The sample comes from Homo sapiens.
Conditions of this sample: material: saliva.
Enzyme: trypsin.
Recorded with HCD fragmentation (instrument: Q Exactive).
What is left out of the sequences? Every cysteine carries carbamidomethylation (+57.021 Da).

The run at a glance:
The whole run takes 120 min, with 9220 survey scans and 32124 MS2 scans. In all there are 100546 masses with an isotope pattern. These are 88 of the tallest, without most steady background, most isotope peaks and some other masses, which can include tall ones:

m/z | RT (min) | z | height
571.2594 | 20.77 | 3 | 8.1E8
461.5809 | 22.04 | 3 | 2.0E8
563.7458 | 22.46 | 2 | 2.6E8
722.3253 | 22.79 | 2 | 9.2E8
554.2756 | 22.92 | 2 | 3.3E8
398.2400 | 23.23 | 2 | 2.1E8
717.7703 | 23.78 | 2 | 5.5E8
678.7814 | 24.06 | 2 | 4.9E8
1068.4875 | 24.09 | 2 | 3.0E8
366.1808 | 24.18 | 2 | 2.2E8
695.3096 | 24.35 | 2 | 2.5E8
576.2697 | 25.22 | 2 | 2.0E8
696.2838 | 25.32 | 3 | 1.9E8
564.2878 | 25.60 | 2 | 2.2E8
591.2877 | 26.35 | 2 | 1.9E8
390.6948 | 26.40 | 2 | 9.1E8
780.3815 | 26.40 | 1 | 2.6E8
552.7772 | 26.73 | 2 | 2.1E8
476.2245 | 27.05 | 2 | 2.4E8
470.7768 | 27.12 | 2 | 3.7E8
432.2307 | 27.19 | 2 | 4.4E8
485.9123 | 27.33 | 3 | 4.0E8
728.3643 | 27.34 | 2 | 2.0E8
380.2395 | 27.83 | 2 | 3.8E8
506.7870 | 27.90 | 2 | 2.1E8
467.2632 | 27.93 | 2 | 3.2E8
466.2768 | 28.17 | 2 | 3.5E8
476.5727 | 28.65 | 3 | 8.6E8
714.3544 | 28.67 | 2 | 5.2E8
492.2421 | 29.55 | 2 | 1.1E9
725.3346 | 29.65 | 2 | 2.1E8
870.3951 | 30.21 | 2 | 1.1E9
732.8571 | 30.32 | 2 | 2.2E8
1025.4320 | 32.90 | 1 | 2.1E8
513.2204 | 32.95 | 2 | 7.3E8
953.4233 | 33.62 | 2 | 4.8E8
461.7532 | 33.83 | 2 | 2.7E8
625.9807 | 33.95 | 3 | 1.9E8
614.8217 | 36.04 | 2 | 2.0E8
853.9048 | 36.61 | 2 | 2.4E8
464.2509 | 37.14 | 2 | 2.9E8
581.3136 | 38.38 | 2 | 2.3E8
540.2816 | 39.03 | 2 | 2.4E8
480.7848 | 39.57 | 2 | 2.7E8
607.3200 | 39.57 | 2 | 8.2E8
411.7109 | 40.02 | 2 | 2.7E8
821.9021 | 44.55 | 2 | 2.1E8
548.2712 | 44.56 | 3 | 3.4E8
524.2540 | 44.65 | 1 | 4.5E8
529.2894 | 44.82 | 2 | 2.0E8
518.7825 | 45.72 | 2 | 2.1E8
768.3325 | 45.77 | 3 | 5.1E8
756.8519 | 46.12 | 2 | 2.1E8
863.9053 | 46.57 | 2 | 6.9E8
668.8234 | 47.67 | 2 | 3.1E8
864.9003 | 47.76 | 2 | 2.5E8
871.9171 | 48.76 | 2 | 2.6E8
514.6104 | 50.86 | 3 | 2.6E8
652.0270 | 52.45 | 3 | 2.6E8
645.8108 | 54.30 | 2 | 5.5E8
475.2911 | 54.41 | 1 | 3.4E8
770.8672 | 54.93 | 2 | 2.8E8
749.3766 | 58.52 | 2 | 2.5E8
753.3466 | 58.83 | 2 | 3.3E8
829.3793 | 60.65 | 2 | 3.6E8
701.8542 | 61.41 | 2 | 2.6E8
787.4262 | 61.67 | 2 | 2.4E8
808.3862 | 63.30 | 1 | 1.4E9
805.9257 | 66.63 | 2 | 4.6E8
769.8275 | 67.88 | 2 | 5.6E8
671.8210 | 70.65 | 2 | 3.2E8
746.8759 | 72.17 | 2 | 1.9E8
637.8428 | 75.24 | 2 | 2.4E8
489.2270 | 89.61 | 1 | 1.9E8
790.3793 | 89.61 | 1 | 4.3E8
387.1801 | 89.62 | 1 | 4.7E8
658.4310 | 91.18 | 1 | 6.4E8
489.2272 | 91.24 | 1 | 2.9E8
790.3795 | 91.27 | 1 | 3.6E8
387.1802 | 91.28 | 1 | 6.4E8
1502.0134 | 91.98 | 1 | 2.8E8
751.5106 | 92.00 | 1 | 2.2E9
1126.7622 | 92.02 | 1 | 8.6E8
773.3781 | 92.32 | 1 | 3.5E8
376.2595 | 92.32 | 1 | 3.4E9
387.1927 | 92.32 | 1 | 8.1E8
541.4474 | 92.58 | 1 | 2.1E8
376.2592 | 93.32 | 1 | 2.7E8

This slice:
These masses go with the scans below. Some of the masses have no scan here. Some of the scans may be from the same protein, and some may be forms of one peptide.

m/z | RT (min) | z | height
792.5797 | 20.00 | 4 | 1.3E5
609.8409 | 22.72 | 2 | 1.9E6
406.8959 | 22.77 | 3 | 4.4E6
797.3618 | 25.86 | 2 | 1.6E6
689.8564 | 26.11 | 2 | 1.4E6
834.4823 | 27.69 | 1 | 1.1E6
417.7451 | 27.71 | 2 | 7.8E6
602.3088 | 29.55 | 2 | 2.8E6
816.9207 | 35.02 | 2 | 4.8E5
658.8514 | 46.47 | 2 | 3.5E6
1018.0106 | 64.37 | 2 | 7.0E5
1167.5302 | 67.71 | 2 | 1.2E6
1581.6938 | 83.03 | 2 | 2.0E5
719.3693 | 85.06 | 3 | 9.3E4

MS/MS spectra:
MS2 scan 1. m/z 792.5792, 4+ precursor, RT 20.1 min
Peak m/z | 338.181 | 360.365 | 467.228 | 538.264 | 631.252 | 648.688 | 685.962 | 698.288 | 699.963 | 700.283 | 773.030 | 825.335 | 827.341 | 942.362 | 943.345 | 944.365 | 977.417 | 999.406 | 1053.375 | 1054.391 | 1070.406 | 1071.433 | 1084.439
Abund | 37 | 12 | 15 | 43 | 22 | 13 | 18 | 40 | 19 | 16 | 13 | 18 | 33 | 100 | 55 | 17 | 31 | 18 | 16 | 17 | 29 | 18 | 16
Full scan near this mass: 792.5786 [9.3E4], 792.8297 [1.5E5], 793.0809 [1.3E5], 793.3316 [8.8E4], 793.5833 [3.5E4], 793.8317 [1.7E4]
Interpretation: KEEEDQRN[+0.9840]AAGHGSSGGGGGNTQDECAEYR
Assignment confidence: low, 45%
Next best: KEEEDQRNAAGHGSSGGGGGN[+0.9840]TQDECAEYR, very low, 25%; KEEEDQ[+0.9840]RNAAGHGSSGGGGGNTQDECAEYR, very low, 10%; KEEEDQRNAAGHGSSGGGGGNTQDECAEYR at M+1, very low, 5%; another sequence or form, very low, 15%
Either deamidation, or the instrument picked a heavier isotope.
Assignments, taking the likeliest candidate:
ion	m/z
y(2)+	338.181
y(3)+	467.228
y(4)+	538.264
y(5)+	698.288
y(6)+	827.341
y(7)+	942.362
y(8)+	1070.406
y(12)++	700.283
b(5)+	631.252
b(22)+++	699.963
y(8)-NH3+	1053.375
b(9)-NH3+	1084.439

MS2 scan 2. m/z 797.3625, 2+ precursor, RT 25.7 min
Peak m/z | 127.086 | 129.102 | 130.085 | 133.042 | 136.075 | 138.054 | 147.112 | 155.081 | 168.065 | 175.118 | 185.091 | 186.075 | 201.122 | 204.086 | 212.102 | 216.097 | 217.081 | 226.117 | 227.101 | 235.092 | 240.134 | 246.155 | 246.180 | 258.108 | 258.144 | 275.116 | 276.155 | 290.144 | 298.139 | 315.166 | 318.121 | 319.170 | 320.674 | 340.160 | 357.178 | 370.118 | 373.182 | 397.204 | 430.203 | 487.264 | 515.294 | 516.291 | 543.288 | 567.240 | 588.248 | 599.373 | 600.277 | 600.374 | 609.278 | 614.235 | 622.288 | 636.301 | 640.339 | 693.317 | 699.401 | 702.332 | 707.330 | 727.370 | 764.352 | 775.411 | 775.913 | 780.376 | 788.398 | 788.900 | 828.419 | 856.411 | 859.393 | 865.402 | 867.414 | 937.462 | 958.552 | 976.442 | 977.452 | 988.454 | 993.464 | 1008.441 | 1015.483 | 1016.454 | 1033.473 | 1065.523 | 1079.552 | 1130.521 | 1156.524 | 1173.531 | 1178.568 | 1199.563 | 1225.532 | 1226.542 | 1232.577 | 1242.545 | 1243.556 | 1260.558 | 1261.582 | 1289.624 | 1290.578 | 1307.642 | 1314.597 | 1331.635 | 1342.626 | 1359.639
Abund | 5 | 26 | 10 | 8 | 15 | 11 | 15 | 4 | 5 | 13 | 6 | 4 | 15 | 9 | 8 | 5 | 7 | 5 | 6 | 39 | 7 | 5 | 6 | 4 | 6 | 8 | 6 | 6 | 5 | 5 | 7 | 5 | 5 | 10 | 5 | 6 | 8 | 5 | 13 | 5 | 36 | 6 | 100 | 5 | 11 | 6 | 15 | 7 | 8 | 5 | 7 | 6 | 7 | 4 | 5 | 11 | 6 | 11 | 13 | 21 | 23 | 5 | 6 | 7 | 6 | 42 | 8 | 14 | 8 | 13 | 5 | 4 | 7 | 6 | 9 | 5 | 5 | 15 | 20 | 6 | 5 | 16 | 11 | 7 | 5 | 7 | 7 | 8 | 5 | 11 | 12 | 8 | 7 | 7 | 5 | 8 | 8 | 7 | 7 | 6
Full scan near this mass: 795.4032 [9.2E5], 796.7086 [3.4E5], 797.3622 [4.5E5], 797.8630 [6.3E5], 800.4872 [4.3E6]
Interpretation: RSEGLPSECR[+0.9840]SVTD
Assignment confidence: high, 90%
Next best: none in contention
Assignments:
ion	m/z
y(2)+	235.092
b(3)+	373.182
b(4)+	430.203
b(5)+	543.288
b(6)+	640.339
b(7)+	727.370
b(8)+	856.411
b(9)+	1016.454
b(10)+	1173.531
b(11)+	1260.558
b(12)+	1359.639
y(2)-H2O+	217.081
b(11)-H2O+	1242.545
a(5)+	515.294
a(8)+	828.419
a(9)+	988.454
a(12)+	1331.635
int. EGLP	397.204
imm C(cam)	133.042
b(11)-H2O+ isotope	1243.556

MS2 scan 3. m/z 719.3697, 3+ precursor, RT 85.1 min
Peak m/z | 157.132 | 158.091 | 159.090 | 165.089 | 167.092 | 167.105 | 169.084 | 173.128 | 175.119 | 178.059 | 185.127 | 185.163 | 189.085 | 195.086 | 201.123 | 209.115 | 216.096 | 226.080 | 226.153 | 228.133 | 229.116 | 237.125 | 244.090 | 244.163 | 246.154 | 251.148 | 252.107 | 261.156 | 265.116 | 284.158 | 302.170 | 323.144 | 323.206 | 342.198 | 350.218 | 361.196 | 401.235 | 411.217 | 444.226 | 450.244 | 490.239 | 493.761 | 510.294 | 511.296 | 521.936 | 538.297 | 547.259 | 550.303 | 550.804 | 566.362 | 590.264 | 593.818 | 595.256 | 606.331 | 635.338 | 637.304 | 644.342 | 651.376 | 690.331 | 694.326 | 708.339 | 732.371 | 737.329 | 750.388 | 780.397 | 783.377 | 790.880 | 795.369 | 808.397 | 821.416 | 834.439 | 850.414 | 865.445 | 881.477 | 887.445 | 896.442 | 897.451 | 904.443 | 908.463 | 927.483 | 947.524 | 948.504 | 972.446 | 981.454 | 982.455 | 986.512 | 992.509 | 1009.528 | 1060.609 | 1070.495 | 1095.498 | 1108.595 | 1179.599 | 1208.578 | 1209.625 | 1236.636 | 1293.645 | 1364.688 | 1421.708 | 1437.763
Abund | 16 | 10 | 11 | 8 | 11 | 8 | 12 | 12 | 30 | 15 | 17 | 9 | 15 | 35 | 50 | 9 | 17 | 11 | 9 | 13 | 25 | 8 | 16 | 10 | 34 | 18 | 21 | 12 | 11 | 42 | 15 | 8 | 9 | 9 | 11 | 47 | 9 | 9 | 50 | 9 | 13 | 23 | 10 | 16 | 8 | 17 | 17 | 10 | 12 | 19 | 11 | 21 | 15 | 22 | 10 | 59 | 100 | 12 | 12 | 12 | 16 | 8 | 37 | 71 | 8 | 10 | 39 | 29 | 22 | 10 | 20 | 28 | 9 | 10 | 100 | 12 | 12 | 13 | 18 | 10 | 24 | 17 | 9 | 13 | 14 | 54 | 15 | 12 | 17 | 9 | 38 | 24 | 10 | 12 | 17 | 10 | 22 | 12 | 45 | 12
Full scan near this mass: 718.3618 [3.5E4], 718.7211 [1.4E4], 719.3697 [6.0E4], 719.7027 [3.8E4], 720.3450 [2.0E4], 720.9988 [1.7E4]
Interpretation: SPNTQQGRTSIVHLFEWR
Assignment confidence: very high, 99%
Next best: none in contention
Assignments:
ion	m/z
y(1)+	175.119
y(2)+	361.196
y(3)+	490.239
y(4)+	637.304
y(5)+	750.388
y(6)+	887.445
y(6)++	444.226
y(7)+	986.512
y(7)++	493.761
y(8)++	550.303
y(9)++	593.818
y(10)++	644.342
y(1)-NH3+	158.091
y(5)-H2O+	732.371
int. TSI-H2O	284.158
int. TSI	302.170
int. IVH	350.218
int. TSIV	401.235
imm W	159.090
y(8)++ isotope	550.804

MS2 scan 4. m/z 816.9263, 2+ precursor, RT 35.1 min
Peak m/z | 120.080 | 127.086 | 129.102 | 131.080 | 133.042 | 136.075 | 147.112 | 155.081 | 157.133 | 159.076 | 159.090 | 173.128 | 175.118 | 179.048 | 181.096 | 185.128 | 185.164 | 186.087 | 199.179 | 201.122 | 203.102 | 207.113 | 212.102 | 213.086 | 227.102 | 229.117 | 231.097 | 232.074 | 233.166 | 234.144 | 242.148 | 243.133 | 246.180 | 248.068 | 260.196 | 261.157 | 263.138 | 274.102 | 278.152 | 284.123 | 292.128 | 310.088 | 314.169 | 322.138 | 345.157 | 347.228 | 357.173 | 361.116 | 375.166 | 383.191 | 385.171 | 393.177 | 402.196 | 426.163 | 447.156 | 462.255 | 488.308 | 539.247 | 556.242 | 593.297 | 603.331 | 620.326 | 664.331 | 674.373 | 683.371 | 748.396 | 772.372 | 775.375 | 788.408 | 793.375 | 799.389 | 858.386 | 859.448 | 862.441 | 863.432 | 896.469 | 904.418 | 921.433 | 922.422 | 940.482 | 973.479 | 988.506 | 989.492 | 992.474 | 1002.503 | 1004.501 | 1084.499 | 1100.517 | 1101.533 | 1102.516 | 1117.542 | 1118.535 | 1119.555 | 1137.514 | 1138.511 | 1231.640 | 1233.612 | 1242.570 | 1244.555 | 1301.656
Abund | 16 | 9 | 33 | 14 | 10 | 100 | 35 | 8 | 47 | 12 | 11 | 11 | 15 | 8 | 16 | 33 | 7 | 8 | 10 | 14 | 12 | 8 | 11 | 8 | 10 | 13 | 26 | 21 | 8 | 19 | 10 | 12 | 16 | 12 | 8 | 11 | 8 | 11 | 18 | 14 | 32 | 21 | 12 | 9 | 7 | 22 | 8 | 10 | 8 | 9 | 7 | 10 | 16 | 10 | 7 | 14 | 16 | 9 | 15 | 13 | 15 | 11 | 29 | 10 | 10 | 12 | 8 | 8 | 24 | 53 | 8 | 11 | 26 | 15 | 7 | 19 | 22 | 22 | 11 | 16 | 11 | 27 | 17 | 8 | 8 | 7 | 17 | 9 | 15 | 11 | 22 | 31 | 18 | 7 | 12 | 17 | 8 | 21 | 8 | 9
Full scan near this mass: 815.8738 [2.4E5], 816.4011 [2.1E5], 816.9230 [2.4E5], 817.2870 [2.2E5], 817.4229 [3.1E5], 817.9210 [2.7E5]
Interpretation: TEK[+43.0058]LQQNQSWTVK
Assignment confidence: low, 40%
Next best: another sequence or form, low, 60%
Assignments:
ion	m/z
y(1)+	147.112
y(2)+	246.180
y(3)+	347.228
y(6)+	748.396
y(7)+	862.441
y(10)+	1231.640
b(2)+	231.097
b(3)+	402.196
y(1)-H2O+	129.102
y(8)-NH3+	973.479
y(9)-NH3+	1101.533
b(2)-H2O+	213.086
b(3)-NH3+	385.171
a(2)+	203.102
imm W	159.090

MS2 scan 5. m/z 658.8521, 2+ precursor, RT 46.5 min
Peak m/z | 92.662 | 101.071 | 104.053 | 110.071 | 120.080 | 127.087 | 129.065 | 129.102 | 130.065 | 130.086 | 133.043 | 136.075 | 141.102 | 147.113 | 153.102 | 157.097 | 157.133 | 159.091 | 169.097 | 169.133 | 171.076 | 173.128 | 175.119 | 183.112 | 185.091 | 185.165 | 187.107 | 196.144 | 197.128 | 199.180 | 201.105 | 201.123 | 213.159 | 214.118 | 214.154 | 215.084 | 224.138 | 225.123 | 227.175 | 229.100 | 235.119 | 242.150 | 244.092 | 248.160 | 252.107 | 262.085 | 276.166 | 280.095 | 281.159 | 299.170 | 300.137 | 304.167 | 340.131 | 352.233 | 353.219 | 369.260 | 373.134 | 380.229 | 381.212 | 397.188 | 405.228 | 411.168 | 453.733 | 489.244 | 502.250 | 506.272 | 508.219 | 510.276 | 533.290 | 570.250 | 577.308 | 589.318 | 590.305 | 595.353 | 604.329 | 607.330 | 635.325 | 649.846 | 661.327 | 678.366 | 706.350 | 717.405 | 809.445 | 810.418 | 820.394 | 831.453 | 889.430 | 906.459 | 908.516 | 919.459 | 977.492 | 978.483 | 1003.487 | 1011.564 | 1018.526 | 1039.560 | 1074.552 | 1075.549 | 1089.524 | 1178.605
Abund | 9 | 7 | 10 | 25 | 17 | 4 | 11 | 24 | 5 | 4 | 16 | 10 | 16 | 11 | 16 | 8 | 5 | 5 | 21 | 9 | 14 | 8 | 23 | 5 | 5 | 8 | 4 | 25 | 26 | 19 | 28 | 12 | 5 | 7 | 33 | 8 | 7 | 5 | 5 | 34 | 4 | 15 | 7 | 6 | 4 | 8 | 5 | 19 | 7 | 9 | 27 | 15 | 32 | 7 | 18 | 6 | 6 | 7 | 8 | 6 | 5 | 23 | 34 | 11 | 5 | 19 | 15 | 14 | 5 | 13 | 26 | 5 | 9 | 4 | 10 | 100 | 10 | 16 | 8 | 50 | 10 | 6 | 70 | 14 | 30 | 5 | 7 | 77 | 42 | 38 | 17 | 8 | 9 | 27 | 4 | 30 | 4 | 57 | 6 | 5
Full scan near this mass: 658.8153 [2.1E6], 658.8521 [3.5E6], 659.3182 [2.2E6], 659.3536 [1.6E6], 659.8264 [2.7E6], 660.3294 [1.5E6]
Interpretation: QIGVVNEAPFSR
Assignment confidence: very high, 99%
Next best: none in contention
Assignments:
ion	m/z
y(1)+	175.119
y(4)+	506.272
y(5)+	577.308
y(6)+	706.350
y(7)+	820.394
y(8)+	919.459
y(9)+	1018.526
y(10)+	1075.549
b(2)+	242.150
b(3)+	299.170
y(4)-NH3+	489.244
b(2)-H2O+	224.138
b(2)-NH3+	225.123
b(3)-H2O+	281.159
b(4)-H2O+	380.229
b(4)-NH3+	381.212
a(1)+	101.071
a(2)+	214.154
prec-H2O++	649.846
imm F	120.080

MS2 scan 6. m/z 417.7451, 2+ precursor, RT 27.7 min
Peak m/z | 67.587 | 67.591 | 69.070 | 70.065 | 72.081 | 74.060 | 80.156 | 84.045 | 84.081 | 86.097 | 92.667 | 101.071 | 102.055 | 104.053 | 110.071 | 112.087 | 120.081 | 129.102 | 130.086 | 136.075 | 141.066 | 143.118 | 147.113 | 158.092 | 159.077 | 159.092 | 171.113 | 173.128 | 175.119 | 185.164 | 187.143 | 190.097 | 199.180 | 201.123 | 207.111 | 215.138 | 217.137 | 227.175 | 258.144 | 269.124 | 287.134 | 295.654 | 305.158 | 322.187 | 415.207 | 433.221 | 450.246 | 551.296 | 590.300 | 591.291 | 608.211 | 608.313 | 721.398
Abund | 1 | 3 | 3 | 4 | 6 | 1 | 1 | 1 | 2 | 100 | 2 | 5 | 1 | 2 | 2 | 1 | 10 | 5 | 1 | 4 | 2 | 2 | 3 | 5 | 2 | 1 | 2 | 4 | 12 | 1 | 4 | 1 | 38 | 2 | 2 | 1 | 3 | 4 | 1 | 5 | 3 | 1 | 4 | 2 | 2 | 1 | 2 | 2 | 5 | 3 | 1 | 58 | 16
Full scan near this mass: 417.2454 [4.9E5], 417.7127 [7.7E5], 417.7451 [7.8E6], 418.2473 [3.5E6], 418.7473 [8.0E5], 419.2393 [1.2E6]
Interpretation: IIGTQFR
Assignment confidence: very high, 99%
Next best: none in contention
Assignments:
ion	m/z
y(1)+	175.119
y(2)+	322.187
y(3)+	450.246
y(4)+	551.296
y(5)+	608.313
y(6)+	721.398
b(2)+	227.175
y(1)-NH3+	158.092
y(2)-NH3+	305.158
y(3)-NH3+	433.221
y(5)-H2O+	590.300
y(5)-NH3+	591.291
y(5)-H2O++	295.654
a(2)+	199.180
int. GT-H2O	141.066
int. IG-CO	143.118
int. GT	159.077
int. IG	171.113
int. GTQ-H2O	269.124
int. GTQ	287.134
imm T	74.060
imm Q-NH3	84.045
imm L/I	86.097
imm Q	101.071
imm R-NH3	112.087
imm F	120.081

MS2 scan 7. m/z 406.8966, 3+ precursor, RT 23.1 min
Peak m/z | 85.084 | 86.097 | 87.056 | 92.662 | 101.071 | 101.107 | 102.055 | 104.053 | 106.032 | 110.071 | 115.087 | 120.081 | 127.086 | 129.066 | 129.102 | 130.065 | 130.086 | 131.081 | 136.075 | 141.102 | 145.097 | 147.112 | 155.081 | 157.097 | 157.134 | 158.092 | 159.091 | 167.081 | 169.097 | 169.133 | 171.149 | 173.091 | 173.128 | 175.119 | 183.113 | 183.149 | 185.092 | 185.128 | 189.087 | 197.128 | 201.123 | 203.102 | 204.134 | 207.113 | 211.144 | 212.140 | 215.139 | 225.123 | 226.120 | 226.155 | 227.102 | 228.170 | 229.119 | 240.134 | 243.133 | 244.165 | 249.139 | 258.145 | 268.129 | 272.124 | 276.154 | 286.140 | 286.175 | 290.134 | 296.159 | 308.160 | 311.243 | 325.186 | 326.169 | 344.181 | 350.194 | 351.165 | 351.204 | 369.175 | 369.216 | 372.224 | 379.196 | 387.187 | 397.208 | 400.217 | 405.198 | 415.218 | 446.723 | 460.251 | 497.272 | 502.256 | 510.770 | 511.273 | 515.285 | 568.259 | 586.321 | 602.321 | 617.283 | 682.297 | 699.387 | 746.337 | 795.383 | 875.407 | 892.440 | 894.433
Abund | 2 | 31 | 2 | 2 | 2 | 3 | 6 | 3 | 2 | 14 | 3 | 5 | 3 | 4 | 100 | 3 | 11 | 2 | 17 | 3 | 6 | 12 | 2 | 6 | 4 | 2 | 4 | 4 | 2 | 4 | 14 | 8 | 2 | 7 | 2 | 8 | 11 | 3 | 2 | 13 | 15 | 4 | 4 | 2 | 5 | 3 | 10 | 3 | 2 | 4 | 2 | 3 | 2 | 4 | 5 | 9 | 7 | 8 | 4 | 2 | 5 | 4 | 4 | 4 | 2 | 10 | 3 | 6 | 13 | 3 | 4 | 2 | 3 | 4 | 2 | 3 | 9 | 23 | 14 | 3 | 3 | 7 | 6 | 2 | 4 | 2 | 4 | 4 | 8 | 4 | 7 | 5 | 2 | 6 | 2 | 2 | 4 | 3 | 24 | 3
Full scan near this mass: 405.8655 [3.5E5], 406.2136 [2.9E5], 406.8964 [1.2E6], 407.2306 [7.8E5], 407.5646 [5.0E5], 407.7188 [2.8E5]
Interpretation: VVKPLNYEEK
Assignment confidence: very high, 99%
Next best: none in contention
Assignments:
ion	m/z
y(1)+	147.112
y(2)+	276.154
y(3)+	405.198
y(3)++	203.102
y(4)+	568.259
y(5)+	682.297
y(6)+	795.383
y(7)+	892.440
y(7)++	446.723
y(8)++	510.770
y(1)-H2O+	129.102
y(1)-NH3+	130.086
y(2)-H2O+	258.145
y(3)-H2O+	387.187
y(7)-NH3+	875.407
y(8)-NH3++	502.256
b(4)-NH3++	204.134
a(2)+	171.149
int. PLN	325.186
int. PLNYEE	746.337
imm L/I	86.097
imm N	87.056
imm K	101.107
imm E	102.055
imm Y	136.075
y(8)++ isotope	511.273

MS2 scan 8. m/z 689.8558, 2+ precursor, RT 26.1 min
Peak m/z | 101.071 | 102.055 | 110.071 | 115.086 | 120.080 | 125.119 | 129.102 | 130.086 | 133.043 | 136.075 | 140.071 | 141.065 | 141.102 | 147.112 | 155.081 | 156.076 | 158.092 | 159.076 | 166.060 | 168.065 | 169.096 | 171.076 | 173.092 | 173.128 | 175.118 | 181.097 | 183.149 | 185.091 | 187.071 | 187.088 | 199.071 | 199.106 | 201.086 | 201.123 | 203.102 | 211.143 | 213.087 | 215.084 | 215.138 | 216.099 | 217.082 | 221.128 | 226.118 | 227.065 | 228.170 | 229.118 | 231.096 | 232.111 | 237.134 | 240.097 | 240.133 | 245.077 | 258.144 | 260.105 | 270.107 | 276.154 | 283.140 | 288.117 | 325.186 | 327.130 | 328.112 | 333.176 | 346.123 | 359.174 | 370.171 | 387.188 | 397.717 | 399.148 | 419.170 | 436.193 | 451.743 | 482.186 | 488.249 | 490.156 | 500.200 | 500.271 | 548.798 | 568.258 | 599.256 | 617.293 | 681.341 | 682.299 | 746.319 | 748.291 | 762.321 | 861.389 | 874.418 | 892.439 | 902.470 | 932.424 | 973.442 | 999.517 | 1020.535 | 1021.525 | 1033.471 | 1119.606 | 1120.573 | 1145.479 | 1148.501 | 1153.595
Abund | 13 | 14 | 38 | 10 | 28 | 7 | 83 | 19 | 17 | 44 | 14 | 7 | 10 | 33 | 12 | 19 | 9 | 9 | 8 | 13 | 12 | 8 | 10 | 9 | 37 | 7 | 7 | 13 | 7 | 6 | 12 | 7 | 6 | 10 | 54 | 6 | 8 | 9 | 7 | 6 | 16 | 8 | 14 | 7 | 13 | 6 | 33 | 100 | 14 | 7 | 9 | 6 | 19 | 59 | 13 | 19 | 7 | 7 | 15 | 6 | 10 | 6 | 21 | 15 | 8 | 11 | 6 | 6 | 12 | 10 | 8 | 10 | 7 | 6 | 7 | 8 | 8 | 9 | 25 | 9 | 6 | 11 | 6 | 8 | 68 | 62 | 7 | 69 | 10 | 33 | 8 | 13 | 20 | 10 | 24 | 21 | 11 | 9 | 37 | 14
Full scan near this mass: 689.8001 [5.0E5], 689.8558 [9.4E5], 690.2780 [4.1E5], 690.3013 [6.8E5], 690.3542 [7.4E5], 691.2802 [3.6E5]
Against scan 7, the neutral mass is about 160.03 Da heavier. Recurring here: scan 7's y(1)+, y(2)+, y(4)+, y(5)+ and y(7)+.
Interpretation: CVVKPLNYEEK
Assignment confidence: very high, 99%
Next best: none in contention
Assignments:
ion	m/z
y(1)+	147.112
y(2)+	276.154
y(4)+	568.258
y(5)+	682.299
y(7)+	892.439
y(8)+	1020.535
y(9)+	1119.606
b(2)+	260.105
b(3)+	359.174
y(1)-H2O+	129.102
y(1)-NH3+	130.086
y(2)-H2O+	258.144
y(3)-H2O+	387.188
y(7)-H2O+	874.418
b(7)-NH3++	397.717
a(1)+	133.043
a(2)+	232.111
prec-NH3++	681.341
int. PLN	325.186
int. PLNY	488.249
int. PLNYE	617.293
imm E	102.055
imm Y	136.075

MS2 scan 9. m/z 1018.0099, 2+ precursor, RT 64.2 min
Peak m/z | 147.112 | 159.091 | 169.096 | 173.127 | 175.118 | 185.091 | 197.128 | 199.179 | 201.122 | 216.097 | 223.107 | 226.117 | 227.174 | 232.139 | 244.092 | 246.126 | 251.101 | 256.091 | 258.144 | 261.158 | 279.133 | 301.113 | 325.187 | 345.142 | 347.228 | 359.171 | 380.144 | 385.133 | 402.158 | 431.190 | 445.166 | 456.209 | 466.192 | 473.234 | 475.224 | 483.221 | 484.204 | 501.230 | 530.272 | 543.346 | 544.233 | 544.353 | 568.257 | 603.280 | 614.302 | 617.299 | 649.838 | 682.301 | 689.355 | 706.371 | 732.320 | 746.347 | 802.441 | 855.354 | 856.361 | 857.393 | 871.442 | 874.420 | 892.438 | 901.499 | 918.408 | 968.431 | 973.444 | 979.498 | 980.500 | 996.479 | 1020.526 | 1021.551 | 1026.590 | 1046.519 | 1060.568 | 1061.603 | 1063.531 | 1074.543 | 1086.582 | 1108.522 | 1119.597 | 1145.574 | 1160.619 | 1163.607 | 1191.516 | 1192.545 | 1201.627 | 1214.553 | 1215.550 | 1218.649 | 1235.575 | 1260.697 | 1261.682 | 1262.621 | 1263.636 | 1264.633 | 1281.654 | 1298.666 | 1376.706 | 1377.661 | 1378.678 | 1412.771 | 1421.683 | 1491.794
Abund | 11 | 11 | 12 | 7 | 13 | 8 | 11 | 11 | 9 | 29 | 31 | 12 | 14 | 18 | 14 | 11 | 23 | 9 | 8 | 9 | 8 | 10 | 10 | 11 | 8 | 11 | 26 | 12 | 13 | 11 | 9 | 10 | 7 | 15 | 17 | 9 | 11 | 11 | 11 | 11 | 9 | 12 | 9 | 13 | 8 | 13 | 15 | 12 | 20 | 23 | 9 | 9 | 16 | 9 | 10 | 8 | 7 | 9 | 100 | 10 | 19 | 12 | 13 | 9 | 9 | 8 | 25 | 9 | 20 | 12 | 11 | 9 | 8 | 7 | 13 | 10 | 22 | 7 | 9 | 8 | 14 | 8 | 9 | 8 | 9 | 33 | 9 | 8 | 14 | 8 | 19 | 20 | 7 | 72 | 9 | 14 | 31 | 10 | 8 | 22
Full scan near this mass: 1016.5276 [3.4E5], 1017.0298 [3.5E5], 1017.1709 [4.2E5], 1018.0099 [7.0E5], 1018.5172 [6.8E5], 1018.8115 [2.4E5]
Interpretation: no confident match

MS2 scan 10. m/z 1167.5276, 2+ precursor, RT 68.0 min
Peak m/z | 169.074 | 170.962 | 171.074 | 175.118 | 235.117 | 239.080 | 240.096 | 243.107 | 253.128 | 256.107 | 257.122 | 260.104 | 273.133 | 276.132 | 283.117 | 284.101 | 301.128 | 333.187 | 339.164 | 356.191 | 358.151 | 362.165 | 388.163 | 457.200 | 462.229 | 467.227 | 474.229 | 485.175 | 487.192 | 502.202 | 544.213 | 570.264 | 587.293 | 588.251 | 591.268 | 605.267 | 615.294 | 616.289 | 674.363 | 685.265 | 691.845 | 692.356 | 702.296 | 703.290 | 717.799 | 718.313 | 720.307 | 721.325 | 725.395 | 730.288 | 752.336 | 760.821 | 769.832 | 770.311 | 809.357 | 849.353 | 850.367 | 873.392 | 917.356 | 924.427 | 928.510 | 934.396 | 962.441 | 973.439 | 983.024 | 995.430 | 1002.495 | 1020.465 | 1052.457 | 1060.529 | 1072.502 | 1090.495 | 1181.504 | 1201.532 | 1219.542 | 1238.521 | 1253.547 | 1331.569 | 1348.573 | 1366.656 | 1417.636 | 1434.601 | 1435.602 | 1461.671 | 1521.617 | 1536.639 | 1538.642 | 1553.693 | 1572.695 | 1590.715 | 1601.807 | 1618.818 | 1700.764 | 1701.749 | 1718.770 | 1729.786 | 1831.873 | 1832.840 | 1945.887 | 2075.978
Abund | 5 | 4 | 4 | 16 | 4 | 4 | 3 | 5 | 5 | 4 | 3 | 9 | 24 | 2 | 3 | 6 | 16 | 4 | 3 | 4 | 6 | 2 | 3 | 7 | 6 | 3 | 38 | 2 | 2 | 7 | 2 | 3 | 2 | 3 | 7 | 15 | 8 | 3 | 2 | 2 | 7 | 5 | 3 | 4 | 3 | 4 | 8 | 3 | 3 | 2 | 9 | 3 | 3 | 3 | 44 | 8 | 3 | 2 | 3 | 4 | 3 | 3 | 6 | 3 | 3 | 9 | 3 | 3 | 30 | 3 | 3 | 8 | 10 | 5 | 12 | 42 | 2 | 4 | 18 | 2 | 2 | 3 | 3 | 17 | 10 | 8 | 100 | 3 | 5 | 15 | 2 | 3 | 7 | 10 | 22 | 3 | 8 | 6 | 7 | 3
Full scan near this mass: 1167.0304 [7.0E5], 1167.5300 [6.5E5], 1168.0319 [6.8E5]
Interpretation: MQQNIQELEEQLEEEESAR at M+1
Assignment confidence: high, 90%
Next best: none in contention
Assignments:
ion	m/z
y(1)+	175.118
y(3)+	333.187
y(4)+	462.229
y(5)+	591.268
y(6)+	720.307
y(7)+	849.353
y(8)+	962.441
y(9)+	1090.495
y(10)+	1219.542
y(11)+	1348.573
y(12)+	1461.671
y(13)+	1590.715
y(14)+	1718.770
y(15)+	1831.873
y(16)+	1945.887
y(16)++	973.439
b(2)+	260.104
b(3)+	388.163
b(4)+	502.202
b(5)+	615.294
y(6)-H2O+	702.296
y(6)-NH3+	703.290
y(9)-H2O+	1072.502
y(10)-H2O+	1201.532
y(11)-NH3+	1331.569
y(13)-H2O+	1572.695
y(14)-H2O+	1700.764
y(14)-NH3+	1701.749
b(4)-NH3+	485.175
a(5)+	587.293
int. QNI	356.191

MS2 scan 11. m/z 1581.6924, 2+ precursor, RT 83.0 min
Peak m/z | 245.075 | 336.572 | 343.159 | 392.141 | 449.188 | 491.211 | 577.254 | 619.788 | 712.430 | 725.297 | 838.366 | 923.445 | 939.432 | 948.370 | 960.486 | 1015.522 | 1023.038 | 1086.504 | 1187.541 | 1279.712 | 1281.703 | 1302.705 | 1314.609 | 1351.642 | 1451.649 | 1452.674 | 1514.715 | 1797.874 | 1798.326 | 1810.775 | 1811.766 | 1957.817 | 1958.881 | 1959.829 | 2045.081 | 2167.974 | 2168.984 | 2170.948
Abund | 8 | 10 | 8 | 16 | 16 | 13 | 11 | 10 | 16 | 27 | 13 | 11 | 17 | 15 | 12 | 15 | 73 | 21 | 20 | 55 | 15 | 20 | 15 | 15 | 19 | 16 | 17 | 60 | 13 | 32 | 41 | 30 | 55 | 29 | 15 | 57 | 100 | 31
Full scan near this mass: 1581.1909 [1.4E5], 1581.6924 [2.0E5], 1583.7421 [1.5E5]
Interpretation: IEDENDNYPIFTEETYTFTIFENCR at M+2
Assignment confidence: high, 85%
Next best: another sequence or form, very low, 15%
Assignments:
ion	m/z
y(3)+	449.188
y(5)+	725.297
y(6)+	838.366
y(7)+	939.432
y(8)+	1086.504
y(9)+	1187.541
y(15)+	1957.817
y(17)+	2167.974
b(12)+	1451.649
b(15)+	1810.775
b(15)+ isotope	1811.766
y(17)+ isotope	2168.984

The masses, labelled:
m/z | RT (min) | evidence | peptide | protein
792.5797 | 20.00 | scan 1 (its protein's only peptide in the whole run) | KEEEDQRN[+0.9840]AAGHGSSGGGGGNTQDECAEYR (uncertain) | SPINK5 (rests on one peptide)
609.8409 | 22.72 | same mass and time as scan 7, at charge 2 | VVKPLNYEEK | DSC2
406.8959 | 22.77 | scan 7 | VVKPLNYEEK | DSC2
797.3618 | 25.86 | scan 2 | RSEGLPSECR[+0.9840]SVTD | HOPX
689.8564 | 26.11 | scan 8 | CVVKPLNYEEK | DSC2
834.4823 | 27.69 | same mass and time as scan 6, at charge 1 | IIGTQFR | MPO
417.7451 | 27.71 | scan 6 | IIGTQFR | MPO
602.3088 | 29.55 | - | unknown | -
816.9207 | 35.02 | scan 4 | TEK[+43.0058]LQQNQSWTVK (only a guess) | NCCRP1, if the peptide is right
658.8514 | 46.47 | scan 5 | QIGVVNEAPFSR | DSC2
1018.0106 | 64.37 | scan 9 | unknown | -
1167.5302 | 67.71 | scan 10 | MQQNIQELEEQLEEEESAR at M+1 | MYH9
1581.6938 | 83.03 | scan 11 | IEDENDNYPIFTEETYTFTIFENCR at M+2 | DSC2
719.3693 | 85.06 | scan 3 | SPNTQQGRTSIVHLFEWR | AMY2B (or a close relative)

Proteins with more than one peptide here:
- Scans 5, 7, 8 and 11: 4 peptides of Desmocollin-2 (DSC2, Q02487). These scans cover residues 233-257, 418-428 and 434-445 of its 901 residues.